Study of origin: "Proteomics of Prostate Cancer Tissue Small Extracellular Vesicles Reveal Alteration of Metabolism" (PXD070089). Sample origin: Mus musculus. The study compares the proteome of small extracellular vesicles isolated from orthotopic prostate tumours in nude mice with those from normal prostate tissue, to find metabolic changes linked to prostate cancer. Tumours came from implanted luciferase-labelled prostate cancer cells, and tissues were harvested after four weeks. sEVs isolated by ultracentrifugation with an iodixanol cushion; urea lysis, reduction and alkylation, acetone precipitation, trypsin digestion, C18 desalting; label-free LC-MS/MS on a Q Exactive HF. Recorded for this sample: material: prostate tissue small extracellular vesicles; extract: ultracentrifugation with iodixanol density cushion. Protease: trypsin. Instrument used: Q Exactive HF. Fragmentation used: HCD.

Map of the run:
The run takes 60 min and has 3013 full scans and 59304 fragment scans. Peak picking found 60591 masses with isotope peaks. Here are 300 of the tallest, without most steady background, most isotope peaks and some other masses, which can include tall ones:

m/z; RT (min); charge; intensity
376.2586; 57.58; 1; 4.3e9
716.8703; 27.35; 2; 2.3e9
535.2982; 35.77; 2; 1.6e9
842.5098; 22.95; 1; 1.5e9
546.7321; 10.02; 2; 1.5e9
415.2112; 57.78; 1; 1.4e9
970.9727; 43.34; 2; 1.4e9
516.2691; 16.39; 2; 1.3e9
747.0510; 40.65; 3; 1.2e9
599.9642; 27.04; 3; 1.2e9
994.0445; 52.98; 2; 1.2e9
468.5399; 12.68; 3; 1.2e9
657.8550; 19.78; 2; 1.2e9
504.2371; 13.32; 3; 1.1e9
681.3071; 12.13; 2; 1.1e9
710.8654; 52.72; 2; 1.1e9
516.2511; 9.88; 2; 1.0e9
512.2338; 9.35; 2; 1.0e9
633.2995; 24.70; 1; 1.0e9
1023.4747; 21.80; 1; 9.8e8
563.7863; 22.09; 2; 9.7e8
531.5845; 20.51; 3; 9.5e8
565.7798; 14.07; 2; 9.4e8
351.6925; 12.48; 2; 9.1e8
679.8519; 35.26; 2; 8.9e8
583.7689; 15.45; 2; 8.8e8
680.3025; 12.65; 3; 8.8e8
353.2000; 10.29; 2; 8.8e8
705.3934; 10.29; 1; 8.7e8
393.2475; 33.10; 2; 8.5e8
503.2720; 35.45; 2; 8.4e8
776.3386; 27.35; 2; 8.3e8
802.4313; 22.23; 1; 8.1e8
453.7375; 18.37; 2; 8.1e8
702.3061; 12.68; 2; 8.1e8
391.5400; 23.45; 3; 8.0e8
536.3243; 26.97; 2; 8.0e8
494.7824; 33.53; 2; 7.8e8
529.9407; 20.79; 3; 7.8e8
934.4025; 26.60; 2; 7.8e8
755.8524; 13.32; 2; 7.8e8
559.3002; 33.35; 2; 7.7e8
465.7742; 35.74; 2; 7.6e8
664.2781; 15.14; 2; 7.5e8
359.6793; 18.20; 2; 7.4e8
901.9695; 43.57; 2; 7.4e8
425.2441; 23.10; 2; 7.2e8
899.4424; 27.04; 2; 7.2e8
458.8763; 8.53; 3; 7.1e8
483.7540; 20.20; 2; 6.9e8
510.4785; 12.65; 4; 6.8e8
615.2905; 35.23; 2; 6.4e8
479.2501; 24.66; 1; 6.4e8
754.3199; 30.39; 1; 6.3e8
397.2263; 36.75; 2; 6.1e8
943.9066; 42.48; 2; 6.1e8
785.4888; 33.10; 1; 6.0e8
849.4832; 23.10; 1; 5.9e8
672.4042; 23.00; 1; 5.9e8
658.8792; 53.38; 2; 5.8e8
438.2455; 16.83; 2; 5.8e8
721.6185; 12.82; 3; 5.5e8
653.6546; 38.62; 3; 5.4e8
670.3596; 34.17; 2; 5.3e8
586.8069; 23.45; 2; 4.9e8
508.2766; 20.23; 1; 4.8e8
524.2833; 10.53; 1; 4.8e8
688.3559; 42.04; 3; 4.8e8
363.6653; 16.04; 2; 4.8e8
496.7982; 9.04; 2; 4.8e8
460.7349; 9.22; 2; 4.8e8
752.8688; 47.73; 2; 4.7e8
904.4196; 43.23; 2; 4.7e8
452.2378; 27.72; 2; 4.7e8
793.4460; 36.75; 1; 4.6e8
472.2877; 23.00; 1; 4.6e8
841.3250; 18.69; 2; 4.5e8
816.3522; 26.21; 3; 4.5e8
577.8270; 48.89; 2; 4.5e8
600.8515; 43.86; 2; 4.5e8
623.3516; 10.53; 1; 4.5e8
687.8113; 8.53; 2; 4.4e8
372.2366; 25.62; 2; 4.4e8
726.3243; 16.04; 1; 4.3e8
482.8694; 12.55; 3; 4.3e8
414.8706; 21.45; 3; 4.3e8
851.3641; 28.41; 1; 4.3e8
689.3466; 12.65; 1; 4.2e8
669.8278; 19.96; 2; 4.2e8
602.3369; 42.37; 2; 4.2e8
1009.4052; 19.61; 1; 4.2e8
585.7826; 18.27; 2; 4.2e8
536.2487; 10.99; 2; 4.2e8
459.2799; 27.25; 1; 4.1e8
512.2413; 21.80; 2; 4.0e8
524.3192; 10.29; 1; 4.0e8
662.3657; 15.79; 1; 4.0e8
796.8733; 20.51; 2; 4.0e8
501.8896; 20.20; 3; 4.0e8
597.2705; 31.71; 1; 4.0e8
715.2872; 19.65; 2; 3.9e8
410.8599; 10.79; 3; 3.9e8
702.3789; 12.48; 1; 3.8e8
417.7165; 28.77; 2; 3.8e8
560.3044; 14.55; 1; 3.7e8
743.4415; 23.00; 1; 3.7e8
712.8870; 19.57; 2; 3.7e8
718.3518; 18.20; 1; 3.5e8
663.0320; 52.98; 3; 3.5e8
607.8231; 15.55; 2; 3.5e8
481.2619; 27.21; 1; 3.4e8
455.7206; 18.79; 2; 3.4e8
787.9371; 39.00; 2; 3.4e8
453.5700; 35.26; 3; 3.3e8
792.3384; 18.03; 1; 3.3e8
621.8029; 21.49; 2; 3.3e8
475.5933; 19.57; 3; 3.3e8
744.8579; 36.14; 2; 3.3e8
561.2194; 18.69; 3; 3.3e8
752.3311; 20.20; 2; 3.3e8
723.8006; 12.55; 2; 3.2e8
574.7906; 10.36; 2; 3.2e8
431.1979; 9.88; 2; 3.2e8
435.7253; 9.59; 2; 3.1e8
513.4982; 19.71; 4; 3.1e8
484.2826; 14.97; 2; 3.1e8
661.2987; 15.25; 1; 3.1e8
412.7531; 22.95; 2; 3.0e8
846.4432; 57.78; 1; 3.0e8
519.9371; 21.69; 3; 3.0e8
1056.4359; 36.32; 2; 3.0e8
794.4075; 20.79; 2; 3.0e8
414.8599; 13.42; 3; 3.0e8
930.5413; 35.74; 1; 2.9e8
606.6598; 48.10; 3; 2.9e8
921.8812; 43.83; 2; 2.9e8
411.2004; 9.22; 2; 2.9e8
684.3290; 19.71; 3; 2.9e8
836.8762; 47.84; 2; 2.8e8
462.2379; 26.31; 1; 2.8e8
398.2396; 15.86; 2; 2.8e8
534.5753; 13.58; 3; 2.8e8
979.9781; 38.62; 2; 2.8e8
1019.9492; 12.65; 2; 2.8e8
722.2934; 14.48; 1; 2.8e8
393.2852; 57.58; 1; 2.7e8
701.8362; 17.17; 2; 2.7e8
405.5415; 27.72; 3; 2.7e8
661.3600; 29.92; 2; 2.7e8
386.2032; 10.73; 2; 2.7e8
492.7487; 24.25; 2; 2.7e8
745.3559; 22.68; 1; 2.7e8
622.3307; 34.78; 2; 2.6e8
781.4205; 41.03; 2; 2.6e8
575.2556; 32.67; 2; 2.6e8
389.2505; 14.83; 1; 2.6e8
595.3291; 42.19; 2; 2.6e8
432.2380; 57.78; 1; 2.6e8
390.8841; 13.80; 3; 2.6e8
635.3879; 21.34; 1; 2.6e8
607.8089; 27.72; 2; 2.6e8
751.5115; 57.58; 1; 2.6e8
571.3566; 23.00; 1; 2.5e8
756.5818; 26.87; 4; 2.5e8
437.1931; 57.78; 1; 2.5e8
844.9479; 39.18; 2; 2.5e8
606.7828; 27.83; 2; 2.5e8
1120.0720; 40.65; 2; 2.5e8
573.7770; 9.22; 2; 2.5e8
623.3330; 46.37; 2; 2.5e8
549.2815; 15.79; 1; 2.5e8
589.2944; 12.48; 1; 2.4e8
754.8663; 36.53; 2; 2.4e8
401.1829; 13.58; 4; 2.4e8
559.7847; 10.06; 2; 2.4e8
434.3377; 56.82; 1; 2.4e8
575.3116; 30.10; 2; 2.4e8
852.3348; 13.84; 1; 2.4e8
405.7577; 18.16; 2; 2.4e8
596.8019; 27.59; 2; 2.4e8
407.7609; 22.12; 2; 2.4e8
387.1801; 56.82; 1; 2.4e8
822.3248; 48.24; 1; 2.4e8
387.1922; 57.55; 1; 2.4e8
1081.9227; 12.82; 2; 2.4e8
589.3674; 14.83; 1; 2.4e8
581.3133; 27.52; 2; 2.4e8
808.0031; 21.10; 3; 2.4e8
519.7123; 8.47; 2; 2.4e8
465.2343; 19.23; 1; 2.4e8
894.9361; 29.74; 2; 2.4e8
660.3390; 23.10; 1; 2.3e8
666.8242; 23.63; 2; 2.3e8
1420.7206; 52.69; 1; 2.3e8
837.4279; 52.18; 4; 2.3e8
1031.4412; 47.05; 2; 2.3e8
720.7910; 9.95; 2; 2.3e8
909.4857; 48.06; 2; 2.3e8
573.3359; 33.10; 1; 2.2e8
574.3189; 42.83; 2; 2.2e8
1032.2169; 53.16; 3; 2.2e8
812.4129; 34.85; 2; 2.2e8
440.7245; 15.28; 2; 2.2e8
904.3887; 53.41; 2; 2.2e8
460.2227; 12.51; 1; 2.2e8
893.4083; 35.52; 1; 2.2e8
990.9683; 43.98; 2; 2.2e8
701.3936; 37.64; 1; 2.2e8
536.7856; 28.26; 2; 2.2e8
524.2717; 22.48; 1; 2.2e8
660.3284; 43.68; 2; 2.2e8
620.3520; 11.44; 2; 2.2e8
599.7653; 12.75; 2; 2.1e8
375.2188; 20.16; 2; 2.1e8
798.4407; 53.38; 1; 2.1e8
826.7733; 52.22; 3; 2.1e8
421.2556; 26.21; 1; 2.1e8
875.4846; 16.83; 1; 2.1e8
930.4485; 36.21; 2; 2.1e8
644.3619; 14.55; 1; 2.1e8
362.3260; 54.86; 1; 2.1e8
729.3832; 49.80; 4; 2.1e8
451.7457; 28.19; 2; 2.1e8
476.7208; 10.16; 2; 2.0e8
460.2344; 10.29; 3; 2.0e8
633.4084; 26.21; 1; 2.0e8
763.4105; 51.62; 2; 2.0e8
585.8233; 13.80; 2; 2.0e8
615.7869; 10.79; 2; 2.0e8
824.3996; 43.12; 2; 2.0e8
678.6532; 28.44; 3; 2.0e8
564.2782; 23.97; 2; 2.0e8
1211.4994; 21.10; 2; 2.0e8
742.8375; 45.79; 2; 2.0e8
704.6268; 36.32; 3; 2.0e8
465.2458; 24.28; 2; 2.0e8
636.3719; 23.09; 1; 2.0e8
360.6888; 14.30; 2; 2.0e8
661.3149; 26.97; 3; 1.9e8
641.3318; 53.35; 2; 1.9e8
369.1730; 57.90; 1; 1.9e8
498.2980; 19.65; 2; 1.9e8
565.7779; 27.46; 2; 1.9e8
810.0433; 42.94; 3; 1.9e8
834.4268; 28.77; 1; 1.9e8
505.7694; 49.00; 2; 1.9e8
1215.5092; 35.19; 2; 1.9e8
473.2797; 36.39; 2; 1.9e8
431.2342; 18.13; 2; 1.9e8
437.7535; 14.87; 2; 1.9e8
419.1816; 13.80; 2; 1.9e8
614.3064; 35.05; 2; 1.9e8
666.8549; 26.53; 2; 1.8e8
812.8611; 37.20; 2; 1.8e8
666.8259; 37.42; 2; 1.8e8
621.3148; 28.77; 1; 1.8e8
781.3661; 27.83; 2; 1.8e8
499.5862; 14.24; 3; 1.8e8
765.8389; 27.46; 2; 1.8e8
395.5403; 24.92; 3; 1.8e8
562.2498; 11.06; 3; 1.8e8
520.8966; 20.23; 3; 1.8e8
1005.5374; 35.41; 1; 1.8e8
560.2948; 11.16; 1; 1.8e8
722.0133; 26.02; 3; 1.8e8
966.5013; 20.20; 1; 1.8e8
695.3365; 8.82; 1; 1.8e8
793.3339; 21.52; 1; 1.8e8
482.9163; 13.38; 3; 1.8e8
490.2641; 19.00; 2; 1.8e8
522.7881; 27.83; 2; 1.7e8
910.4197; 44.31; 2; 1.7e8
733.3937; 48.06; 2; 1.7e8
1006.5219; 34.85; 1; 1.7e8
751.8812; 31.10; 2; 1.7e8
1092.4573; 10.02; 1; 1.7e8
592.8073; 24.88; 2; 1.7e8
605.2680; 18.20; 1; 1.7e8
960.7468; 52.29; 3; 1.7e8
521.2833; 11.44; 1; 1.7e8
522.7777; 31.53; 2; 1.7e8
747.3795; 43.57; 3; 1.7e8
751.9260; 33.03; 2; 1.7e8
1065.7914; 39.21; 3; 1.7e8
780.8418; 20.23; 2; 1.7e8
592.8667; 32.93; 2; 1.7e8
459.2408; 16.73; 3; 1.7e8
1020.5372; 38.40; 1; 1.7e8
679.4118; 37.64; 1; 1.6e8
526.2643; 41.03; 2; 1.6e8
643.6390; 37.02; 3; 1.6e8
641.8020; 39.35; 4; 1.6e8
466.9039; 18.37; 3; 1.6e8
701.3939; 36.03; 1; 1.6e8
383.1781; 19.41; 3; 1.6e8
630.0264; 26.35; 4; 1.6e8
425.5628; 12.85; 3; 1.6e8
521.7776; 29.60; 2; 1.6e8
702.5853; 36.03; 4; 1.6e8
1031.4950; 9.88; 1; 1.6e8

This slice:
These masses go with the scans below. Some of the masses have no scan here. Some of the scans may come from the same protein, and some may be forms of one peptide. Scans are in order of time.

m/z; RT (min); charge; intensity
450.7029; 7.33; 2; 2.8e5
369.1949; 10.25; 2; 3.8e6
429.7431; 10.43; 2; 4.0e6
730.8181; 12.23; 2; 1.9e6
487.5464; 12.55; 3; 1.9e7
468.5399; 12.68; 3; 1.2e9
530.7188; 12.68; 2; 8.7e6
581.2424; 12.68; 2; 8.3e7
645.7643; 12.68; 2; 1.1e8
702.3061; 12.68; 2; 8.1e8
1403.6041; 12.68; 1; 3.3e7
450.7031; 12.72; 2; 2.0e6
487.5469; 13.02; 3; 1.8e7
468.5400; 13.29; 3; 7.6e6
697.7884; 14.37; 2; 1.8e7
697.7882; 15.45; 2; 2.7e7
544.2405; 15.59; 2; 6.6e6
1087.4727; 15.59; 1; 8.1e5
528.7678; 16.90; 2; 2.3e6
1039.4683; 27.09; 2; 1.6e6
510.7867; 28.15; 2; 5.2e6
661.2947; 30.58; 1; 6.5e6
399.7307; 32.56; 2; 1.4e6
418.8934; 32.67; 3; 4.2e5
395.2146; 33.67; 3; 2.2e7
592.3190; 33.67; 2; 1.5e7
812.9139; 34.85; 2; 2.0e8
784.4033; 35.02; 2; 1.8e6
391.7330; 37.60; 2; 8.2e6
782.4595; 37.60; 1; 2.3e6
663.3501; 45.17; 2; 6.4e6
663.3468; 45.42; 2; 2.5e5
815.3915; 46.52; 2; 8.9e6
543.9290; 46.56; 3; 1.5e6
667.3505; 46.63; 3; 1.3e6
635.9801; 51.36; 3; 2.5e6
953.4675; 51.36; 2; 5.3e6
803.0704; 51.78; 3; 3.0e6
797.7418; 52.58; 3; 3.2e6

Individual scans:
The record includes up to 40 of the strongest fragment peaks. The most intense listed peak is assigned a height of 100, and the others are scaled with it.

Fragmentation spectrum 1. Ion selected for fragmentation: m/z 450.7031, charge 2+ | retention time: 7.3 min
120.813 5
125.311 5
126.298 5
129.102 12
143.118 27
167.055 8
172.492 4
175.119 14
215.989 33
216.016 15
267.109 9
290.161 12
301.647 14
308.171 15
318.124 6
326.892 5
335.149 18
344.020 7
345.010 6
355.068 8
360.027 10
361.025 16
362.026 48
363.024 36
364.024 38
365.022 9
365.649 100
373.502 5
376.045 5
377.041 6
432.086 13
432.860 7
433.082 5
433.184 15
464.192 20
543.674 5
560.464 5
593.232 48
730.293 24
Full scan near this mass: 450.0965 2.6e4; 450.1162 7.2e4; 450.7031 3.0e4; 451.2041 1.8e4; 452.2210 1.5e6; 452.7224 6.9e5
Putative peptide: GIHEEC(cam)R (99%)
From: Mucin-2 (Fcgbpl1, E9PVG8)
Peak annotations: 365.65: y5++, 593.23: y4, 143.12: a2, 730.29: y5, 464.19: y3, 335.15: y2, 308.17: b3, 175.12: y1, 290.16: b3-H2O, 267.11: int. HE, 318.12: y2-NH3

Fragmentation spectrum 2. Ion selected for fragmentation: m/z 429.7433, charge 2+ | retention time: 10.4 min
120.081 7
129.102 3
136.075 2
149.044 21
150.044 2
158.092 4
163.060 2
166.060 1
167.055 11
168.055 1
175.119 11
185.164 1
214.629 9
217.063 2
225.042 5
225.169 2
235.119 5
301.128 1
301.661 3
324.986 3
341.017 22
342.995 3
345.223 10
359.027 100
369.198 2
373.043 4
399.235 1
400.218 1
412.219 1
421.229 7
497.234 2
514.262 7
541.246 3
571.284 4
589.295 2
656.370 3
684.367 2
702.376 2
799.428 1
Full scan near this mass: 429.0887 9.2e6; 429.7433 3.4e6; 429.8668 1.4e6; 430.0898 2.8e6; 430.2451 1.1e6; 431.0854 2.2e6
Putative peptide: RIEDGIR (99%)
From: Mucin-2 (Fcgbpl1, E9PVG8)
Peak annotations: 175.12: y1, 345.22: y3, 514.26: b4, 421.23: precursor-NH3++, 571.28: b5, 158.09: y1-NH3, 656.37: a6, 684.37: b6, 497.23: b4-NH3, 702.38: y6, 589.30: y5, 399.24: b3

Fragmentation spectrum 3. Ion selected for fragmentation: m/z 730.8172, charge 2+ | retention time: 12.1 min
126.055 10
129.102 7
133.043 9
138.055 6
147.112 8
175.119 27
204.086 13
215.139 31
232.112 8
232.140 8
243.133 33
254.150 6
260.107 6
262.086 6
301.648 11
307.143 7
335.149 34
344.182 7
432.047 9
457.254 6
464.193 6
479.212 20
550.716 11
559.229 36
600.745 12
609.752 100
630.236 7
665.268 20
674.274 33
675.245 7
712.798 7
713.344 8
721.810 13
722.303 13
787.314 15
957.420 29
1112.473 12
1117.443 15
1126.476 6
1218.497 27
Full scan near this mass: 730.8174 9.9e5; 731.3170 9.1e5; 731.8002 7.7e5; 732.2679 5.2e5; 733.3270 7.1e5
Putative peptide: IETC(cam)GIH(cam)EEC(cam)R (40%) / IETC(cam)GIHE(cam)EC(cam)R (30%) / something else (30%)
From: Mucin-2 (Fcgbpl1, E9PVG8), if the peptide is right
Peak annotations under the best match: 609.75: y9++, 559.23: y8++, 335.15: y2, 243.13: b2, 674.27: y10++, 215.14: a2, 957.42: y7, 1218.50: y9, 175.12: y1, 479.21: y7++, 665.27: y10-H2O++, 1117.44: y8, 787.31: y5, 722.30: precursor-NH3++, 721.81: precursor-H2O++, 600.75: y9-H2O++, 550.72: y8-NH3++, 133.04: imm C(cam), 344.18: b3, 464.19: y3, 262.09: int. TC(cam), 1126.48: b9

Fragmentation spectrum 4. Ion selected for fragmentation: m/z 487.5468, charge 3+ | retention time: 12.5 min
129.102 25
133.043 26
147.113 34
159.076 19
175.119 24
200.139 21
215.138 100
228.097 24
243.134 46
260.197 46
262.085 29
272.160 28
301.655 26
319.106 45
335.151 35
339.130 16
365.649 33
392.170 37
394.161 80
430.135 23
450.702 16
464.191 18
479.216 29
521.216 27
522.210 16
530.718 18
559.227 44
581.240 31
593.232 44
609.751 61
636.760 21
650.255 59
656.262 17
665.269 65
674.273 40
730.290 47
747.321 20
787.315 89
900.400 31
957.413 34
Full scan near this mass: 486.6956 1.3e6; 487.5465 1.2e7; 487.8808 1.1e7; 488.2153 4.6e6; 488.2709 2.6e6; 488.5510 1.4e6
Putative peptide: IETC(cam)GIHE(cam)EC(cam)R (30%) / IETC(cam)GIH(cam)EEC(cam)R (25%) / IETC(cam)GIHEE(cam)C(cam)R (15%) / something else (30%)
From: Mucin-2 (Fcgbpl1, E9PVG8), if the peptide is right
Peak annotations under the best match: 215.14: a2, 787.32: y5, 394.16: y5++, 665.27: y10-H2O++, 609.75: y9++, 650.26: y4, 243.13: b2, 319.11: int. TC(cam)G, 559.23: y8++, 674.27: y10++, 335.15: y2, 957.41: y7, 900.40: y6, 262.09: int. TC(cam), 479.22: y7++, 133.04: imm C(cam), 175.12: y1, 464.19: y3, 450.70: y6++

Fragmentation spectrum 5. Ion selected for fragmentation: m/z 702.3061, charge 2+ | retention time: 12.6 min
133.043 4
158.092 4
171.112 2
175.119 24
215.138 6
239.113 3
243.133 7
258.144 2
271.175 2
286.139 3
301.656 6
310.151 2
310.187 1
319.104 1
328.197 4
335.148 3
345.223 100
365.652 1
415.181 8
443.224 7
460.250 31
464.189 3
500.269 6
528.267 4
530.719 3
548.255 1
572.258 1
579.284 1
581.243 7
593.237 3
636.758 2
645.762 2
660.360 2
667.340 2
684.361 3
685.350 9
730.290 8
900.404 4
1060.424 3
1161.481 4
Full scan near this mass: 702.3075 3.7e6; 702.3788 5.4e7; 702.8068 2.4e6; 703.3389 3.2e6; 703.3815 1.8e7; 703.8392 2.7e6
Against scan 1, this peptide measures about 503.21 Da heavier. The peaks in common include that scan's y1, y2, y3, y4, y5 and y5++.
Putative peptide: IETC(cam)GIHEEC(cam)R (99%)
From: Mucin-2 (Fcgbpl1, E9PVG8)
Peak annotations: 175.12: y1, 730.29: y5, 243.13: b2, 581.24: y9++, 215.14: a2, 158.09: y1-NH3, 900.40: y7, 1161.48: y9, 133.04: imm C(cam), 335.15: y2, 1060.42: y8, 593.24: y4, 530.72: y8++, 464.19: y3, 636.76: y10-H2O++, 645.76: y10++, 319.10: int. TC(cam)G, 365.65: y5++

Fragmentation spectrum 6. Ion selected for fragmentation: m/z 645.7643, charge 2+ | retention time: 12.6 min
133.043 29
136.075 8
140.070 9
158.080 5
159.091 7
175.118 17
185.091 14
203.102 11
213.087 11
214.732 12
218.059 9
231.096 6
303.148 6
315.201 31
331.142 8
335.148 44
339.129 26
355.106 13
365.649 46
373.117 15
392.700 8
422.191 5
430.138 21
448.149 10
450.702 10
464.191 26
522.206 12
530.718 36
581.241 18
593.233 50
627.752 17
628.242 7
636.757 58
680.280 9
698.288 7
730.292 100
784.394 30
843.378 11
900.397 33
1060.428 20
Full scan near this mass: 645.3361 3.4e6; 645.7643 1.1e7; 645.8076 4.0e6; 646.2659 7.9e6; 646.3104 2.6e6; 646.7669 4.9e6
Against scan 5, this peptide measures about 113.08 Da lighter. The two peak together, so the shorter may have broken off the longer in the ion source. Shared peaks include scan 5's y3, y4, y5, y5++, y7, y8, y8++ and y9++.
Putative peptide: ETC(cam)GIHEEC(cam)R (99%)
From: Mucin-2 (Fcgbpl1, E9PVG8)
Peak annotations: 730.29: y5, 636.76: precursor-H2O++, 593.23: y4, 365.65: y5++, 335.15: y2, 530.72: y8++, 900.40: y7, 133.04: imm C(cam), 464.19: y3, 430.14: b4-H2O, 1060.43: y8, 581.24: y9++, 175.12: y1, 373.12: b3-H2O, 522.21: y8-NH3++, 213.09: b2-H2O, 203.10: a2, 843.38: y6, 450.70: y7++, 448.15: b4, 680.28: b6-H2O, 218.06: int. C(cam)G, 331.14: int. C(cam)GI, 698.29: b6, 231.10: b2, 422.19: y6++

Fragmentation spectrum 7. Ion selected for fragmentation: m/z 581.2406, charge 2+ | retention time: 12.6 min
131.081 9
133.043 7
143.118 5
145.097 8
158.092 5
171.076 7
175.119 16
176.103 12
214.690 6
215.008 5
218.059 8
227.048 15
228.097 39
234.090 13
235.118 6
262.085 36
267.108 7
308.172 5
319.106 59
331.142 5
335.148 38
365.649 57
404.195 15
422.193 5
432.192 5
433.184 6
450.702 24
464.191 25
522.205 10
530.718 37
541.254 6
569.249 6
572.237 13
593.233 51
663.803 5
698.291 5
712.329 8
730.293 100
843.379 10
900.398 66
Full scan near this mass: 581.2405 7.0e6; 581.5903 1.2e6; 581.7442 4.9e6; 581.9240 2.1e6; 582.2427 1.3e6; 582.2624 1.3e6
Relative to scan 6, this peptide measures about 129.05 Da lighter. The two peak together, so the shorter may have broken off the longer in the ion source. Shared peaks include that scan's y4, y5, y5++, y6, y6++, y7, y7++ and y8++. Moved by the same mass: that scan's b4 to 319.11 (b3 here), b6 to 569.25 (b5 here).
Putative peptide: TC(cam)GIHEEC(cam)R (99%)
From: Mucin-2 (Fcgbpl1, E9PVG8)
Peak annotations: 730.29: y5, 900.40: y7, 319.11: b3, 365.65: y5++, 593.23: y4, 335.15: y2, 530.72: y8++, 262.09: b2, 464.19: y3, 450.70: y7++, 175.12: y1, 404.20: a4, 572.24: precursor-H2O++, 234.09: a2, 843.38: y6, 522.21: y8-NH3++, 218.06: int. C(cam)G, 133.04: imm C(cam), 267.11: int. HE, 569.25: b5, 541.25: a5, 422.19: y6++, 432.19: b4, 331.14: int. C(cam)GI, 308.17: int. GIH, 158.09: y1-NH3, 698.29: b6

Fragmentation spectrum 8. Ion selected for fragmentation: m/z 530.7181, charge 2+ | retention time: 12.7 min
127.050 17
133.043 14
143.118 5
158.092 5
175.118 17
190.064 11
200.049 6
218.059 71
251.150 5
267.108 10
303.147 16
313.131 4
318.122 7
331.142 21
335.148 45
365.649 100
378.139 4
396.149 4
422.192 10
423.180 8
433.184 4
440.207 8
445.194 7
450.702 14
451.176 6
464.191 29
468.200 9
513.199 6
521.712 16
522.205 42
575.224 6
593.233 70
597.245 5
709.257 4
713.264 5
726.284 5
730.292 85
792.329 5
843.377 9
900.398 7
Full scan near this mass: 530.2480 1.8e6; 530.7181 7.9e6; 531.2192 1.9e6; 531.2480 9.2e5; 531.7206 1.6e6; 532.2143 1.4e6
Relative to scan 7, the neutral mass is about 101.04 Da lighter. The two peak together, so the shorter may have broken off the longer in the ion source. Recurring here: scan 7's y3, y4, y5, y5++, y6, y6++, y7 and y7++. Moved by the same mass: scan 7's b3 to 218.06 (b2 here), b4 to 331.14 (b3 here), b5 to 468.20 (b4 here), b6 to 597.25 (b5 here).
Putative peptide: C(cam)GIHEEC(cam)R (99%)
From: Mucin-2 (Fcgbpl1, E9PVG8)
Peak annotations: 365.65: y5++, 730.29: y5, 218.06: b2, 593.23: y4, 335.15: y2, 522.21: precursor-NH3++, 464.19: y3, 331.14: b3, 175.12: y1, 521.71: precursor-H2O++, 303.15: a3, 450.70: y7++, 133.04: a1, 190.06: a2, 422.19: y6++, 267.11: int. HE, 468.20: b4, 843.38: y6, 440.21: a4, 900.40: y7, 318.12: y2-NH3, 575.22: y4-H2O, 200.05: b2-H2O, 713.26: y5-NH3, 158.09: y1-NH3, 726.28: b6, 251.15: int. IH, 597.25: b5, 313.13: b3-H2O, 396.15: int. HEE, 378.14: int. HEE-H2O

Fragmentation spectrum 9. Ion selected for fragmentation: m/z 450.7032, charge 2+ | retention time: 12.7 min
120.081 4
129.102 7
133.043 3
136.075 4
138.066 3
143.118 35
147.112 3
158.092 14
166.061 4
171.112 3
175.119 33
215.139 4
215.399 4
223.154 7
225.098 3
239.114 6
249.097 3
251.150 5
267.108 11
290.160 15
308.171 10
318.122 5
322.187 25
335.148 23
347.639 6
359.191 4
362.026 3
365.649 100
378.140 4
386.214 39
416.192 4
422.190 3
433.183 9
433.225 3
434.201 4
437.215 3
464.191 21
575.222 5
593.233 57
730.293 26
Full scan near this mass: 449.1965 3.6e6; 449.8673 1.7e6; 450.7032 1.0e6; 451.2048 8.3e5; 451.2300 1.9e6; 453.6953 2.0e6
The same precursor as scan 1, but 5 min later. The peaks in common include scan 1's b3, y1, y2, y3, y4, y5 and y5++.
Putative peptide: GIHEEC(cam)R (99%)
From: Mucin-2 (Fcgbpl1, E9PVG8)
Peak annotations: 365.65: y5++, 593.23: y4, 143.12: a2, 175.12: y1, 730.29: y5, 335.15: y2, 464.19: y3, 290.16: b3-H2O, 158.09: y1-NH3, 267.11: int. HE, 308.17: b3, 223.15: int. IH-CO, 239.11: int. HE-CO, 251.15: int. IH, 575.22: y4-H2O, 318.12: y2-NH3, 171.11: b2, 249.10: int. HE-H2O, 133.04: imm C(cam), 422.19: y6++, 437.22: b4

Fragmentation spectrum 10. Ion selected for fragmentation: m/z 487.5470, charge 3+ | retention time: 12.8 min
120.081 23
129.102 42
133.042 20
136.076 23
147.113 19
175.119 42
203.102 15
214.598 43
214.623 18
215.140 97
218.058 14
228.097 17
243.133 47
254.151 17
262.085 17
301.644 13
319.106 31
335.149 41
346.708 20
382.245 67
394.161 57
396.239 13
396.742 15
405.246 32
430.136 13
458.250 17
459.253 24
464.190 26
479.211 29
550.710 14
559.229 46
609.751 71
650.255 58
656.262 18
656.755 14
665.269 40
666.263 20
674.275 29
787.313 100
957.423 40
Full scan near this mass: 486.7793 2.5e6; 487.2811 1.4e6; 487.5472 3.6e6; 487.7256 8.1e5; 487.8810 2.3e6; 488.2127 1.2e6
Compared with scan 5, the neutral mass is about 57.02 Da heavier. Recurring here: scan 5's b2, y1, y2 and y3. Moved by the same mass, divided by the ion's charge: scan 5's y4 to 650.26, y5 to 787.31, y5++ to 394.16, y7 to 957.42, y8++ to 559.23.
Putative peptide: IETC(cam)GIHE(cam)EC(cam)R (70%) / something else (30%)
From: Mucin-2 (Fcgbpl1, E9PVG8), if the peptide is right
Peak annotations: 787.31: y5, 215.14: a2, 609.75: y9++, 650.26: y4, 394.16: y5++, 243.13: b2, 559.23: y8++, 175.12: y1, 335.15: y2, 957.42: y7, 665.27: y10-H2O++, 319.11: int. TC(cam)G, 674.28: y10++, 479.21: y7++, 464.19: y3, 133.04: imm C(cam), 262.09: int. TC(cam), 218.06: int. C(cam)G, 550.71: y8-NH3++

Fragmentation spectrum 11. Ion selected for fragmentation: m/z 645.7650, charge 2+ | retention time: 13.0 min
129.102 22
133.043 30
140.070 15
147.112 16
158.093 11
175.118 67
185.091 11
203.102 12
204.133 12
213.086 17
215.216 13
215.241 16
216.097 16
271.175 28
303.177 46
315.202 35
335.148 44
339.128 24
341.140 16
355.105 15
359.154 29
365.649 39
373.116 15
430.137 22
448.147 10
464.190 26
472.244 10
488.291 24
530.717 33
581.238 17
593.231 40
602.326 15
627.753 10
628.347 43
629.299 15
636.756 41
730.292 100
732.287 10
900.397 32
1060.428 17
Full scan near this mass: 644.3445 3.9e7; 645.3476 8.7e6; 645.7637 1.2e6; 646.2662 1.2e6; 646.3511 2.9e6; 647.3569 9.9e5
Same precursor as scan 6 and at about the same time. Recurring here: that scan's y3, y4, y5, y5++, y7, y8, y8++ and y9++.
Putative peptide: ETC(cam)GIHEEC(cam)R (99%)
From: Mucin-2 (Fcgbpl1, E9PVG8)
Peak annotations: 730.29: y5, 175.12: y1, 335.15: y2, 636.76: precursor-H2O++, 593.23: y4, 365.65: y5++, 530.72: y8++, 900.40: y7, 133.04: imm C(cam), 464.19: y3, 430.14: b4-H2O, 1060.43: y8, 213.09: b2-H2O, 581.24: y9++, 373.12: b3-H2O, 203.10: a2, 158.09: y1-NH3, 448.15: b4

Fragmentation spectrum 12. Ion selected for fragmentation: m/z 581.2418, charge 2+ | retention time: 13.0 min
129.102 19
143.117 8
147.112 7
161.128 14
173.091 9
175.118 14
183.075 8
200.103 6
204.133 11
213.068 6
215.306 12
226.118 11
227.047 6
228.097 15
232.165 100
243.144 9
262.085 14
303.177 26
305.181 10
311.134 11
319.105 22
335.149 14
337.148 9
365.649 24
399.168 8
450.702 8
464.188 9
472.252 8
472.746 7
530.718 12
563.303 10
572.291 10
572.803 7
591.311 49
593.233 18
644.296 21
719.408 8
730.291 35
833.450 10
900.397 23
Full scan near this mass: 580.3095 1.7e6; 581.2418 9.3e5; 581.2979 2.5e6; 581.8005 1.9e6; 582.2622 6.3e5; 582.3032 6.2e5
The same precursor as scan 7 and at about the same time. Shared peaks include scan 7's y2, y3, y4, y5, y5++, y7, y7++ and y8++.
Putative peptide: TC(cam)GIHEEC(cam)R (99%)
From: Mucin-2 (Fcgbpl1, E9PVG8)
Peak annotations: 730.29: y5, 365.65: y5++, 900.40: y7, 319.11: b3, 593.23: y4, 262.09: b2, 335.15: y2, 175.12: y1, 530.72: y8++, 464.19: y3, 450.70: y7++

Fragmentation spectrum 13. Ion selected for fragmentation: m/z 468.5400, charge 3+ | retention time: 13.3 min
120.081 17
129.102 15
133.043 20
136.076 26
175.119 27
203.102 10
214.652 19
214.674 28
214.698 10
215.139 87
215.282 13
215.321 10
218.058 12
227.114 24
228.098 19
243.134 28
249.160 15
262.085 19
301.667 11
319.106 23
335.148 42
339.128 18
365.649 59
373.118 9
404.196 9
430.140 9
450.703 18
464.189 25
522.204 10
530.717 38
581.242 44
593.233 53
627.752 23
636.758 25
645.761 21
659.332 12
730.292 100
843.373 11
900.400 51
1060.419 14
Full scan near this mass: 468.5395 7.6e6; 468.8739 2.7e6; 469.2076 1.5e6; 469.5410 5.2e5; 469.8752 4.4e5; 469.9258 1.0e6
The same neutral mass as scan 5, in a different charge state. Recurring here: that scan's y4, y5, y5++, y7, y8, y8++, y9++ and y10++.
Putative peptide: IETC(cam)GIHEEC(cam)R (99%)
From: Mucin-2 (Fcgbpl1, E9PVG8)
Peak annotations: 730.29: y5, 215.14: a2, 365.65: y5++, 593.23: y4, 900.40: y7, 581.24: y9++, 335.15: y2, 530.72: y8++, 243.13: b2, 175.12: y1, 464.19: y3, 636.76: y10-H2O++, 319.11: int. TC(cam)G, 645.76: y10++, 133.04: imm C(cam), 262.09: int. TC(cam), 450.70: y7++, 1060.42: y8, 218.06: int. C(cam)G, 843.37: y6, 522.20: y8-NH3++

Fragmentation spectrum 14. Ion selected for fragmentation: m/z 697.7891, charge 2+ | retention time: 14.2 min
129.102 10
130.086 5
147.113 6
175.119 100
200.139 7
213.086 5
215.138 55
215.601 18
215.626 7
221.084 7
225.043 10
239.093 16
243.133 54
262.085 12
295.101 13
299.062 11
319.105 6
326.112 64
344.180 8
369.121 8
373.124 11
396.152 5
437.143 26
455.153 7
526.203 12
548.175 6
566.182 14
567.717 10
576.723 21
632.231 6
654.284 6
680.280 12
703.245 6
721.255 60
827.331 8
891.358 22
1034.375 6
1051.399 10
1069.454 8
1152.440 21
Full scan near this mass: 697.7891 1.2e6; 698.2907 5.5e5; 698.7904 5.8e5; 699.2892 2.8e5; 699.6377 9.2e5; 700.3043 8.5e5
Against scan 5, this peptide measures about 9.03 Da lighter. Shared peaks include scan 5's b2 and y1. Shifted by that mass: scan 5's y2 to 326.11, y3 to 455.15, y5 to 721.26, y7 to 891.36, y8 to 1051.40.
Putative peptide: IETC(cam)GIHEEC(triox)R (90%)
From: Mucin-2 (Fcgbpl1, E9PVG8)
Peak annotations: 175.12: y1, 326.11: y2, 721.26: y5, 215.14: a2, 243.13: b2, 437.14: y3-H2O, 891.36: y7, 576.72: y9++, 1152.44: y9, 566.18: y4-H2O, 262.09: int. TC(cam), 526.20: y8++, 1051.40: y8, 567.72: y9-H2O++, 344.18: b3, 1069.45: b9, 455.15: y3, 319.11: int. TC(cam)G, 632.23: y10-H2O++, 703.25: y5-H2O, 396.15: int. HEE

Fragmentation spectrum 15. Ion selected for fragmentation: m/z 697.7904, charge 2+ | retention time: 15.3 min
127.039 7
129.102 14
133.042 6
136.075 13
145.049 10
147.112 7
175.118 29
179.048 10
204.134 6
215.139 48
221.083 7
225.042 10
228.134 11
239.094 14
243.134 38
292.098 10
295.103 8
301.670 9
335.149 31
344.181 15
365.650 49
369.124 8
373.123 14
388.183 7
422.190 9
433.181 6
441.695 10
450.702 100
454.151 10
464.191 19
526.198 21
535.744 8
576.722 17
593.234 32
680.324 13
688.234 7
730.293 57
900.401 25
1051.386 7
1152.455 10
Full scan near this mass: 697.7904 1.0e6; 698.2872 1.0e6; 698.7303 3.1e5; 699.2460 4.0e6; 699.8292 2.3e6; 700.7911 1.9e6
The same precursor as scan 14. A modification may sit on another residue here, which would move the fragments between the two sites. Recurring here: scan 14's b2, b3, y1, y8, y8++ and y9++.
Putative peptide: IETC(triox)GIHEEC(cam)R (90%)
From: Mucin-2 (Fcgbpl1, E9PVG8)
Peak annotations: 450.70: y7++, 730.29: y5, 365.65: y5++, 215.14: a2, 243.13: b2, 593.23: y4, 335.15: y2, 175.12: y1, 900.40: y7, 526.20: y8++, 464.19: y3, 576.72: y9++, 344.18: b3, 441.70: y7-H2O++, 422.19: y6++, 1051.39: y8, 133.04: imm C(cam)

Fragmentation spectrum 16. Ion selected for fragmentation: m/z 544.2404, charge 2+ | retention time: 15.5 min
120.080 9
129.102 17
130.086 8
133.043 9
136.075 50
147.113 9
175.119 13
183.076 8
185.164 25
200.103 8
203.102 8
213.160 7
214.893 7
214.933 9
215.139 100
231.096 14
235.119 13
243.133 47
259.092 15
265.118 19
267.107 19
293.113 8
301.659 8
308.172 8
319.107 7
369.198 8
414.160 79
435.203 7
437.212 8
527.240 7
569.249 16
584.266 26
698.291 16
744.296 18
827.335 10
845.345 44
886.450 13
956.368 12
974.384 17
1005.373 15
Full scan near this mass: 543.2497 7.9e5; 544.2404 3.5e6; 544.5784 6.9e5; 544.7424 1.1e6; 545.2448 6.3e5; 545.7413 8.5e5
Against scan 5, the neutral mass is about 316.13 Da lighter. The peaks in common include that scan's b2. Moved by the same mass: that scan's y5 to 414.16 (y3 here), y7 to 584.27 (y5 here), y8 to 744.30 (y6 here), y9 to 845.35 (y7 here).
Putative peptide: IETC(cam)GIHEE (99%)
From: Mucin-2 (Fcgbpl1, E9PVG8)
Peak annotations: 215.14: a2, 414.16: y3, 243.13: b2, 845.35: y7, 584.27: y5, 267.11: int. HE, 744.30: y6, 974.38: y8, 259.09: y2-H2O, 231.10: int. ET, 956.37: y8-H2O, 827.34: y7-H2O, 133.04: imm C(cam), 308.17: int. GIH, 203.10: int. ET-CO, 437.21: int. GIHE, 527.24: y4, 319.11: int. TC(cam)G

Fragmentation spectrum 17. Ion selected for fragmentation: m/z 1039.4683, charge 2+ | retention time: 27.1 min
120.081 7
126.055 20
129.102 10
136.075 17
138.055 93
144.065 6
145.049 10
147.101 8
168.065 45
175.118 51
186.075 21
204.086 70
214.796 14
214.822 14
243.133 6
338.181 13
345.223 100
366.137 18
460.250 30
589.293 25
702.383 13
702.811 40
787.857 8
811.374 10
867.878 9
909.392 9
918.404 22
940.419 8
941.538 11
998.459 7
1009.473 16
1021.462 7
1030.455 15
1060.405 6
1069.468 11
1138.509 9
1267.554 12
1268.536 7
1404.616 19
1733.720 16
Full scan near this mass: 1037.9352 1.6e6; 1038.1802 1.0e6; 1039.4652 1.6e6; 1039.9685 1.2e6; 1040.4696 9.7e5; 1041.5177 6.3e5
Compared with scan 15, this peptide measures about 683.36 Da heavier. The peaks in common include that scan's b2 and y1. Shifted by that mass, divided by the ion's charge: that scan's y8++ to 867.88 (y14++ here), y9++ to 918.40 (y15++ here).
Putative peptide: IETC(cam)GIHEEC(triox)RIEDGIR (85%) / something else (15%)
From: Mucin-2 (Fcgbpl1, E9PVG8)
Peak annotations: 345.22: y3, 175.12: y1, 702.81: y11++, 460.25: y4, 589.29: y5, 918.40: y15++, 1404.62: y11, 1009.47: y8, 1733.72: b14, 1030.46: precursor-H2O++, 702.38: y6, 1267.55: y10, 1069.47: b9, 811.37: b7, 867.88: y14++, 1138.51: y9, 909.39: y15-H2O++, 940.42: b8, 787.86: y13++, 243.13: b2

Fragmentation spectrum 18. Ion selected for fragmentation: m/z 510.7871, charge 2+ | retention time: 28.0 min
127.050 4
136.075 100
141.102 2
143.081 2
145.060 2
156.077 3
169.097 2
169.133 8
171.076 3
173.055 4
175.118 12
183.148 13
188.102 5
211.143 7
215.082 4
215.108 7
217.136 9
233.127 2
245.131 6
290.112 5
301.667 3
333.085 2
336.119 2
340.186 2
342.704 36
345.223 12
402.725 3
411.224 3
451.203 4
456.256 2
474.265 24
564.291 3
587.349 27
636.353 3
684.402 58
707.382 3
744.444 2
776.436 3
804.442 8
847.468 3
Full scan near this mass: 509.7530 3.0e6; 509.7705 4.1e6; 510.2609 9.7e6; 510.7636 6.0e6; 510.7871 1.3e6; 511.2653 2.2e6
Putative peptide: LMLVLHGTH (55%) / something else (45%)
From: Mucin-2 (Fcgbpl1, E9PVG8), if the peptide is right
Peak annotations: 217.14: a2, 245.13: b2, 451.20: y4, 564.29: y5, 776.44: y7, 156.08: y1

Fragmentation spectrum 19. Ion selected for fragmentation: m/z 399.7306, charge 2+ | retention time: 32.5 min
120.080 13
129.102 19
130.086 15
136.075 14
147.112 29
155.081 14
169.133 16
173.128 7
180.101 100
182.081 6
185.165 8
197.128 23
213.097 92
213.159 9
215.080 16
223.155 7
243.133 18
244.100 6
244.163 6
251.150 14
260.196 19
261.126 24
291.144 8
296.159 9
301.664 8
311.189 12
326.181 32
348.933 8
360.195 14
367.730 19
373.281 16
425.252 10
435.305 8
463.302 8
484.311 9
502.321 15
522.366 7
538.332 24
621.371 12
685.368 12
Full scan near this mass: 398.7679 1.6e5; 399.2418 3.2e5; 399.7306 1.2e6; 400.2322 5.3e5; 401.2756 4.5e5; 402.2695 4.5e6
Putative peptide: LM(ox)LVLHG (99%)
From: Mucin-2 (Fcgbpl1, E9PVG8)
Peak annotations: 213.10: y2, 326.18: y3, 538.33: y5, 261.13: b2, 197.13: b2-CH4SO, 367.73: precursor-CH4SO++, 360.20: int. M(ox)LV, 685.37: y6, 621.37: y6-CH4SO, 425.25: y4, 463.30: int. LVLH, 522.37: b5-CH4SO

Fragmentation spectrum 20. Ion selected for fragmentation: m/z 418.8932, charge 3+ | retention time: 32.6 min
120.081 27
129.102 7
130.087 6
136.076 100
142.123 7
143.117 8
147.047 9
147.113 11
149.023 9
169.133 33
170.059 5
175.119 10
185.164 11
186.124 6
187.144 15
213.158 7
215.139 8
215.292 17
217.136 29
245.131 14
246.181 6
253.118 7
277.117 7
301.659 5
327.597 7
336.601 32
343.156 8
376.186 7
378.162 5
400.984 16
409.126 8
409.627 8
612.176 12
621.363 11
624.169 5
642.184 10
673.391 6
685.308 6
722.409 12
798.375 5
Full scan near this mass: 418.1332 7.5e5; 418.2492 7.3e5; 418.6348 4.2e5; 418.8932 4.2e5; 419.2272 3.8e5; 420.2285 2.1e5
Putative peptide: LMLVLHGTHYA (65%) / something else (35%)
From: Mucin-2 (Fcgbpl1, E9PVG8), if the peptide is right
Peak annotations: 136.08: imm Y, 217.14: a2, 245.13: b2, 343.16: y6++, 253.12: y2, 685.31: y6

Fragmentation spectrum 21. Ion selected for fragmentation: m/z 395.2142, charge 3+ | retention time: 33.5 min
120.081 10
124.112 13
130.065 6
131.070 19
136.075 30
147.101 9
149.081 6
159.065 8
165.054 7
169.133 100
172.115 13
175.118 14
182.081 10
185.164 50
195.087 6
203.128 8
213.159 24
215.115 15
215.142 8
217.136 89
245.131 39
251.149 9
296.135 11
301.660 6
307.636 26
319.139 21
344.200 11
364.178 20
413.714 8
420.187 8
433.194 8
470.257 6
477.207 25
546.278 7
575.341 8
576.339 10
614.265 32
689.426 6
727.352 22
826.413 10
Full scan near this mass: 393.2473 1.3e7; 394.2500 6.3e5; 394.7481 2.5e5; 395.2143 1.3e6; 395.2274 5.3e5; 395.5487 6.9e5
Putative peptide: LMLVLHGTHY (99%)
From: Mucin-2 (Fcgbpl1, E9PVG8)
Peak annotations: 217.14: a2, 185.16: int. LV-CO, 245.13: b2, 614.27: y5, 136.08: imm Y, 307.64: y5++, 477.21: y4, 213.16: int. LV, 727.35: y6, 319.14: y2, 364.18: y6++, 344.20: int. MLV, 296.14: int. HGT, 182.08: y1, 826.41: y7, 251.15: int. LH, 420.19: y3, 413.71: y7++, 433.19: int. HGTH, 470.26: y8++, 195.09: int. HG

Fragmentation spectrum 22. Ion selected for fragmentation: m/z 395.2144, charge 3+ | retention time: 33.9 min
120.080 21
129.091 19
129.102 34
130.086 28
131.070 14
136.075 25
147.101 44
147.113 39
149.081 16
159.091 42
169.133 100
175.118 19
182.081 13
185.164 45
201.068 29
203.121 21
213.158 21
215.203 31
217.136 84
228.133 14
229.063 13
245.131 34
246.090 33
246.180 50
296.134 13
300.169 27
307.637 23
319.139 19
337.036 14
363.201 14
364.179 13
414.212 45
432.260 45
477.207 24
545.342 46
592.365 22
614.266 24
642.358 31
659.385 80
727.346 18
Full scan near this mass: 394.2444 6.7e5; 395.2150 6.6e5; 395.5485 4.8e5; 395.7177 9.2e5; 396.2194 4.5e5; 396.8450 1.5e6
Same precursor as scan 21 and at about the same time. Recurring here: that scan's b2, y1, y2, y4, y5, y5++, y6 and y6++.
Putative peptide: LMLVLHGTHY (99%)
From: Mucin-2 (Fcgbpl1, E9PVG8)
Peak annotations: 217.14: a2, 245.13: b2, 136.08: imm Y, 477.21: y4, 614.27: y5, 307.64: y5++, 319.14: y2, 727.35: y6, 296.13: int. HGT, 182.08: y1, 364.18: y6++

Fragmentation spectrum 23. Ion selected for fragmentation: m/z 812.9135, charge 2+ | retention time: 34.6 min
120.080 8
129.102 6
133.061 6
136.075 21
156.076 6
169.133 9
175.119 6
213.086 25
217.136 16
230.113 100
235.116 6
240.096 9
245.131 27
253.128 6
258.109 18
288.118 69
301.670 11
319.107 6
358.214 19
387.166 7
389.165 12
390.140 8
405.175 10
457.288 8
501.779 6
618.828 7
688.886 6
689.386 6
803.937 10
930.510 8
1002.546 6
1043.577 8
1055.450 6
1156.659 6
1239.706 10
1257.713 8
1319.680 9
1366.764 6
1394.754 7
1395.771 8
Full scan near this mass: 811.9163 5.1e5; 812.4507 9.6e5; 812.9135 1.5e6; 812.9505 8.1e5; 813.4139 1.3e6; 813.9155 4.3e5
Putative peptide: LMLVLHGTHYATPDG (99%)
From: Mucin-2 (Fcgbpl1, E9PVG8)
Peak annotations: 288.12: y3, 245.13: b2, 136.08: imm Y, 358.21: b3, 217.14: a2, 389.17: y4, 1319.68: b12-H2O, 457.29: b4, 618.83: b11++, 1055.45: y10, 501.78: b9++, 1002.55: b9

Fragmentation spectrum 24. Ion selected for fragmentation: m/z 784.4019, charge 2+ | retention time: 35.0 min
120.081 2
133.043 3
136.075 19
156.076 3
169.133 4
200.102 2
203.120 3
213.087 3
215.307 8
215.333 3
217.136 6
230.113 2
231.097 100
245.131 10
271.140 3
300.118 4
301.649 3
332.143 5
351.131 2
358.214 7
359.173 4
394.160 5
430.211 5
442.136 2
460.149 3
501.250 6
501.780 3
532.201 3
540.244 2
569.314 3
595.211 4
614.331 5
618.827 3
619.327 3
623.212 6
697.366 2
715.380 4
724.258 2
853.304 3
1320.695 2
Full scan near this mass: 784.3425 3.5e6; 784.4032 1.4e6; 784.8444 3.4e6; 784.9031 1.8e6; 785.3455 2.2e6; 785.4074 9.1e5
Putative peptide: LMLVLHGTHYATPD (40%) / something else (60%)
From: Mucin-2 (Fcgbpl1, E9PVG8), if the peptide is right
Peak annotations: 231.10: y2, 136.08: imm Y, 245.13: b2, 358.21: b3, 217.14: a2, 332.14: y3, 501.78: b9++, 619.33: b11++ 13C, 213.09: y2-H2O, 618.83: b11++

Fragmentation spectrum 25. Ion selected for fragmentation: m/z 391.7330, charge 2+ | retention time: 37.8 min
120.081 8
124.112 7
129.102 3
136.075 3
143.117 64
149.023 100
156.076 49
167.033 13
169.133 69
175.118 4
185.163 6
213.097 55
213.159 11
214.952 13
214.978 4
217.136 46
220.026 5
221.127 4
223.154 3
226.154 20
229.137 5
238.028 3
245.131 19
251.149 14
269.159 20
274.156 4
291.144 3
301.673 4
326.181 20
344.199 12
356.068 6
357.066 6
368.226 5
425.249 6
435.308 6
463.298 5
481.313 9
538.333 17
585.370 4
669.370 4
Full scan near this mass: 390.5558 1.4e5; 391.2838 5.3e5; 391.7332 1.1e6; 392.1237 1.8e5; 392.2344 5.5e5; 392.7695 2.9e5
Compared with scan 19, the neutral mass is about 16.00 Da lighter. Recurring here: scan 19's y2, y3, y4 and y5. Shifted by that mass: scan 19's b2 to 245.13, y6 to 669.37.
Putative peptide: LMLVLHG (99%)
From: Mucin-2 (Fcgbpl1, E9PVG8)
Peak annotations: 213.10: y2, 217.14: a2, 326.18: y3, 245.13: b2, 538.33: y5, 344.20: int. MLV, 425.25: y4, 463.30: int. LVLH, 669.37: y6

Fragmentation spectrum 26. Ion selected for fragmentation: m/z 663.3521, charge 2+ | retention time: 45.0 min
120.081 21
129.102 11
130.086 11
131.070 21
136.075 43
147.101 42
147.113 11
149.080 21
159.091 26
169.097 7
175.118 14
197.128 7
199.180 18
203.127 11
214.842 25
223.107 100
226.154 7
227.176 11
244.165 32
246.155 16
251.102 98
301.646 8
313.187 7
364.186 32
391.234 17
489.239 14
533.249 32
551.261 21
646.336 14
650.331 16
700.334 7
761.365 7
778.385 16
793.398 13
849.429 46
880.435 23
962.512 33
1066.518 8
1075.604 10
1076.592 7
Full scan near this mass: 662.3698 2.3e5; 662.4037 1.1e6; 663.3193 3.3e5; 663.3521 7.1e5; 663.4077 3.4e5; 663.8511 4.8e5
Putative peptide: SYILAQVC(cam)FPK (99%)
From: Mucin-2 (Fcgbpl1, E9PVG8)
Peak annotations: 223.11: a2, 251.10: b2, 849.43: y7, 136.08: imm Y, 962.51: y8, 364.19: b3, 244.17: y2, 120.08: imm F, 551.26: y4, 199.18: int. IL-CO, 391.23: y3, 778.39: y6, 650.33: y5, 147.11: y1, 129.10: y1-H2O, 227.18: int. IL, 130.09: y1-NH3, 1075.60: y9, 761.37: y6-NH3, 226.15: y2-H2O, 313.19: int. LAQ

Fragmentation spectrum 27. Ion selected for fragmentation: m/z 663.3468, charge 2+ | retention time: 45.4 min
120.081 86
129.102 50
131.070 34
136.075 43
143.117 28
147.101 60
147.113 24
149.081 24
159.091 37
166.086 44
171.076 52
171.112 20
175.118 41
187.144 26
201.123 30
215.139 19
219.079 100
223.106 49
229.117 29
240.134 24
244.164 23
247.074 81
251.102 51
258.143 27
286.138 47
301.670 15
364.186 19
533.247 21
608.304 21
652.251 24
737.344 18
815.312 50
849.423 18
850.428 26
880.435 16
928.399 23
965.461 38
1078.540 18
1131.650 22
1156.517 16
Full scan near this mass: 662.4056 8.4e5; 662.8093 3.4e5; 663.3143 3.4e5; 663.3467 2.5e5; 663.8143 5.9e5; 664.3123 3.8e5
The same precursor as scan 26 and at about the same time. Shared peaks include scan 26's b2, b3, y1, y2 and y7.
Putative peptide: SYILAQVC(cam)FPK (65%) / something else (35%)
From: Mucin-2 (Fcgbpl1, E9PVG8), if the peptide is right
Peak annotations: 120.08: imm F, 251.10: b2, 129.10: y1-H2O, 223.11: a2, 136.08: imm Y, 147.11: y1, 244.16: y2, 364.19: b3, 849.42: y7

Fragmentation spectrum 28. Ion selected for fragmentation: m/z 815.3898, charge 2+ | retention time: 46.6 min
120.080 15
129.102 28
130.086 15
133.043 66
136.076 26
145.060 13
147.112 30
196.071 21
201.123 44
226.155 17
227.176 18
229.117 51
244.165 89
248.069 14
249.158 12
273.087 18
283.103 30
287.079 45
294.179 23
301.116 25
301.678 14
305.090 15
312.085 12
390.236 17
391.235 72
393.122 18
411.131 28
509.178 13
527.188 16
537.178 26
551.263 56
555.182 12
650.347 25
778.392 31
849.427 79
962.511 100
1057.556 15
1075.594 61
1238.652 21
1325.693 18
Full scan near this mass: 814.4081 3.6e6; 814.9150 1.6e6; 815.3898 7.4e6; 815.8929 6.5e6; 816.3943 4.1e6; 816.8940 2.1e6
Compared with scan 26, this peptide measures about 304.08 Da heavier. The peaks in common include that scan's y1, y2, y3, y4, y6, y7, y8 and y9. Moved by the same mass: scan 26's b2 to 555.18 (b5 here).
Putative peptide: GSC(cam)SYILAQVC(cam)FPK (99%)
From: Mucin-2 (Fcgbpl1, E9PVG8)
Peak annotations: 962.51: y8, 244.17: y2, 849.43: y7, 391.24: y3, 133.04: imm C(cam), 1075.59: y9, 551.26: y4, 287.08: b3-H2O, 778.39: y6, 147.11: y1, 129.10: y1-H2O, 411.13: int. C(cam)SY, 136.08: imm Y, 537.18: b5-H2O, 1238.65: y10, 1325.69: y11, 227.18: int. IL, 393.12: int. C(cam)SY-H2O, 226.16: y2-H2O, 390.24: int. YIL, 527.19: a5, 130.09: y1-NH3, 305.09: b3, 120.08: imm F, 248.07: int. SC(cam), 145.06: b2, 555.18: b5

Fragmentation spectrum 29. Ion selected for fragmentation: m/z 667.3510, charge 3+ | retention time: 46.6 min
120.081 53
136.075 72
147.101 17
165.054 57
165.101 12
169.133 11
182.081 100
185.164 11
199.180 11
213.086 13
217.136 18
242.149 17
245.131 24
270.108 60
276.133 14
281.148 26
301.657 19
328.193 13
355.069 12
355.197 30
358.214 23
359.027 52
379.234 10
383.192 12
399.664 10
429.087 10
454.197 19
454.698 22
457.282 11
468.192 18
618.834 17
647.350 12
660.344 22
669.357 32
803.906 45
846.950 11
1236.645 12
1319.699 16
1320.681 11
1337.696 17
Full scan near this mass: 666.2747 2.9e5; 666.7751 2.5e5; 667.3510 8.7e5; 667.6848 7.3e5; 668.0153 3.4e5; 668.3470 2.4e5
Against scan 23, this peptide measures about 375.22 Da heavier. Recurring here: that scan's b2, b3, b4 and b11++.
Putative peptide: LMLVLHGTHYATPDGLVY (90%)
From: Mucin-2 (Fcgbpl1, E9PVG8)
Peak annotations: 182.08: y1, 136.08: imm Y, 270.11: int. PDG, 803.91: b15++, 669.36: b12++, 281.15: y2, 245.13: b2, 358.21: b3, 660.34: b12-H2O++, 217.14: a2, 1337.70: b12, 618.83: b11++, 1319.70: b12-H2O, 213.09: int. PD, 383.19: int. PDGL, 1236.65: b11, 457.28: b4

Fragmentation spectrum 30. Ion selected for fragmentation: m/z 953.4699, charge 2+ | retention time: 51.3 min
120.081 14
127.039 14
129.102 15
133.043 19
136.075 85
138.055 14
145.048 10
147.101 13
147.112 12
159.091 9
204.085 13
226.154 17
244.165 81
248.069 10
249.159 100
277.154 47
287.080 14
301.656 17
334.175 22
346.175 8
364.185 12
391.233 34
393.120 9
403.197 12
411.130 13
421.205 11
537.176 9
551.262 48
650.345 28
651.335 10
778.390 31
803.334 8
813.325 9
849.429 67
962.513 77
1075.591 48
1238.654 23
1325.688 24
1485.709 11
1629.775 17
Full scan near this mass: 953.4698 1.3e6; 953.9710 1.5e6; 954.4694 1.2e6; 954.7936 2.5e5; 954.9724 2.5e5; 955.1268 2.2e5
Relative to scan 28, this peptide measures about 276.16 Da heavier. Shared peaks include that scan's y3, y4, y6, y7, y8, y9, y10 and y11.
Putative peptide: LYGSC(cam)SYILAQVC(cam)FPK (99%)
From: Mucin-2 (Fcgbpl1, E9PVG8)
Peak annotations: 249.16: a2, 136.08: imm Y, 244.17: y2, 962.51: y8, 849.43: y7, 551.26: y4, 1075.59: y9, 277.15: b2, 391.23: y3, 778.39: y6, 1325.69: y11, 1238.65: y10, 334.18: b3, 133.04: imm C(cam), 1629.78: y14, 226.15: y2-H2O, 129.10: y1-H2O, 120.08: imm F, 411.13: int. C(cam)SY, 147.11: y1, 403.20: b4-H2O, 364.19: int. SYI, 1485.71: y12, 421.21: b4, 248.07: int. SC(cam), 813.33: b7-H2O, 393.12: int. C(cam)SY-H2O, 346.18: int. SYI-H2O

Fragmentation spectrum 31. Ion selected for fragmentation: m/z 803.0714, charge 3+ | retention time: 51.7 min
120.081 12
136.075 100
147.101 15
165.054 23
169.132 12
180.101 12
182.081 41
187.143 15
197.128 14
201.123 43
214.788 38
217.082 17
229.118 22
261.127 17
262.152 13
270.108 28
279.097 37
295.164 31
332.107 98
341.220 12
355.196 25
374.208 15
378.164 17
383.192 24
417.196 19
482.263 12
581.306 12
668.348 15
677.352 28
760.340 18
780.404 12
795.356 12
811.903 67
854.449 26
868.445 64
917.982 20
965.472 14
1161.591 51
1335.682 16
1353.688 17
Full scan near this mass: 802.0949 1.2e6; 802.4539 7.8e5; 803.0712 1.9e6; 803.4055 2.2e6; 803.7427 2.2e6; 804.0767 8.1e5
Putative peptide: LM(ox)LVLHGTHYATPDGLVYDLY (90%)
From: Mucin-2 (Fcgbpl1, E9PVG8)
Peak annotations: 136.08: imm Y, 811.90: b15++, 868.45: b16++, 182.08: y1, 295.16: y2, 270.11: int. PDG, 677.35: b12++, 383.19: int. PDGL, 917.98: b17++, 378.16: int. VYD, 1353.69: b12, 261.13: b2, 1335.68: b12-H2O, 668.35: b12-H2O++, 374.21: b3, 197.13: b2-CH4SO, 482.26: int. PDGLV

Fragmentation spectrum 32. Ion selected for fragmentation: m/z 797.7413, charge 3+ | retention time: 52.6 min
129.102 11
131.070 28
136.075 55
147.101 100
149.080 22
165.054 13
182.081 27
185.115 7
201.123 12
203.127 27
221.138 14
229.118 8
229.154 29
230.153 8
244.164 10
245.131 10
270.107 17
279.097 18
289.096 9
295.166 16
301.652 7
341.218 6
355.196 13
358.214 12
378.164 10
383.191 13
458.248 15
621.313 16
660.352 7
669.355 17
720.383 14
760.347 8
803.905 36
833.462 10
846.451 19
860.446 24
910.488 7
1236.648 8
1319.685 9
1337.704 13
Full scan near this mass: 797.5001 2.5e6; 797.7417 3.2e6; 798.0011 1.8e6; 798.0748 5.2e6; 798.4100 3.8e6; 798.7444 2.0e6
Against scan 31, this peptide measures about 15.99 Da lighter. Recurring here: that scan's y1 and y2. Moved by the same mass, divided by the ion's charge: scan 31's b2 to 245.13, b3 to 358.21, b12 to 1337.70, b12++ to 669.36, b15++ to 803.91.
Putative peptide: LMLVLHGTHYATPDGLVYDLY (90%)
From: Mucin-2 (Fcgbpl1, E9PVG8)
Peak annotations: 136.08: imm Y, 803.91: b15++, 182.08: y1, 860.45: b16++, 270.11: int. PDG, 669.36: b12++, 295.17: y2, 383.19: int. PDGL, 1337.70: b12, 358.21: b3, 378.16: int. VYD, 245.13: b2, 1319.69: b12-H2O, 1236.65: b11, 660.35: b12-H2O++

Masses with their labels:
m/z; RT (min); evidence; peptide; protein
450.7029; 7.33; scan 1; GIHEEC(cam)R; Fcgbpl1
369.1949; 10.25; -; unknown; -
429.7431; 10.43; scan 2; RIEDGIR; Fcgbpl1
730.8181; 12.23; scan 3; IETC(cam)GIH(cam)EEC(cam)R (only a guess); Fcgbpl1, if the peptide is right
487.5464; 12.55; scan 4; IETC(cam)GIHE(cam)EC(cam)R (only a guess); Fcgbpl1, if the peptide is right
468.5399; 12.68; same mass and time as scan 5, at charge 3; IETC(cam)GIHEEC(cam)R; Fcgbpl1
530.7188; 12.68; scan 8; C(cam)GIHEEC(cam)R; Fcgbpl1
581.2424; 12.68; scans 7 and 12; TC(cam)GIHEEC(cam)R; Fcgbpl1
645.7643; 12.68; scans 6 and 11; ETC(cam)GIHEEC(cam)R; Fcgbpl1
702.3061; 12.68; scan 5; IETC(cam)GIHEEC(cam)R; Fcgbpl1
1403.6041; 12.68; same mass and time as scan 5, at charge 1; IETC(cam)GIHEEC(cam)R; Fcgbpl1
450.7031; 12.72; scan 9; GIHEEC(cam)R; Fcgbpl1
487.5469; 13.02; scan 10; IETC(cam)GIHE(cam)EC(cam)R (uncertain); Fcgbpl1, if the peptide is right
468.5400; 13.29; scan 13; IETC(cam)GIHEEC(cam)R; Fcgbpl1
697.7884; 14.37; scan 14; IETC(cam)GIHEEC(triox)R; Fcgbpl1
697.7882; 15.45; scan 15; IETC(triox)GIHEEC(cam)R; Fcgbpl1
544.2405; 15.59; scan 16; IETC(cam)GIHEE; Fcgbpl1
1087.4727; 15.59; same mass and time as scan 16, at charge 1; IETC(cam)GIHEE; Fcgbpl1
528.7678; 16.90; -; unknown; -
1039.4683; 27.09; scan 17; IETC(cam)GIHEEC(triox)RIEDGIR; Fcgbpl1
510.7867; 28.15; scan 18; LMLVLHGTH (uncertain); Fcgbpl1, if the peptide is right
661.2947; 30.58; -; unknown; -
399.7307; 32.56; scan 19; LM(ox)LVLHG; Fcgbpl1
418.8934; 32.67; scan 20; LMLVLHGTHYA (uncertain); Fcgbpl1, if the peptide is right
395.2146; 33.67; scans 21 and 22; LMLVLHGTHY; Fcgbpl1
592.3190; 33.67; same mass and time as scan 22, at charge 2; LMLVLHGTHY; Fcgbpl1
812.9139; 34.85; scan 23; LMLVLHGTHYATPDG; Fcgbpl1
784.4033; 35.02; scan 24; LMLVLHGTHYATPD (only a guess); Fcgbpl1, if the peptide is right
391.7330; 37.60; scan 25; LMLVLHG; Fcgbpl1
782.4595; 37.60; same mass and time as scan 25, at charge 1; LMLVLHG; Fcgbpl1
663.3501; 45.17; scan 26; SYILAQVC(cam)FPK; Fcgbpl1
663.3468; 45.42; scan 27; SYILAQVC(cam)FPK (uncertain); Fcgbpl1, if the peptide is right
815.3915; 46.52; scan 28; GSC(cam)SYILAQVC(cam)FPK; Fcgbpl1
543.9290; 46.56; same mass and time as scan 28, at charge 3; GSC(cam)SYILAQVC(cam)FPK; Fcgbpl1
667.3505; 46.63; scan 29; LMLVLHGTHYATPDGLVY; Fcgbpl1
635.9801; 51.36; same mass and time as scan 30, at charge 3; LYGSC(cam)SYILAQVC(cam)FPK; Fcgbpl1
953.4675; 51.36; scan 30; LYGSC(cam)SYILAQVC(cam)FPK; Fcgbpl1
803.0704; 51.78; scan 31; LM(ox)LVLHGTHYATPDGLVYDLY; Fcgbpl1
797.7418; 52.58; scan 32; LMLVLHGTHYATPDGLVYDLY; Fcgbpl1

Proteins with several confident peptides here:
- Scans 1, 2, 5, 6, 7, 8, 9, 11, 12, 13, 14, 15, 16, 17, 19, 21, 22, 23, 25, 26, 28, 29, 30, 31 and 32: 16 peptides of Mucin-2 (Fcgbpl1, E9PVG8). These scans cover residues 2006-2022 and 2031-2065 of its 2581 residues. Scans 3, 4, 10, 18, 20, 24 and 27 may belong here too.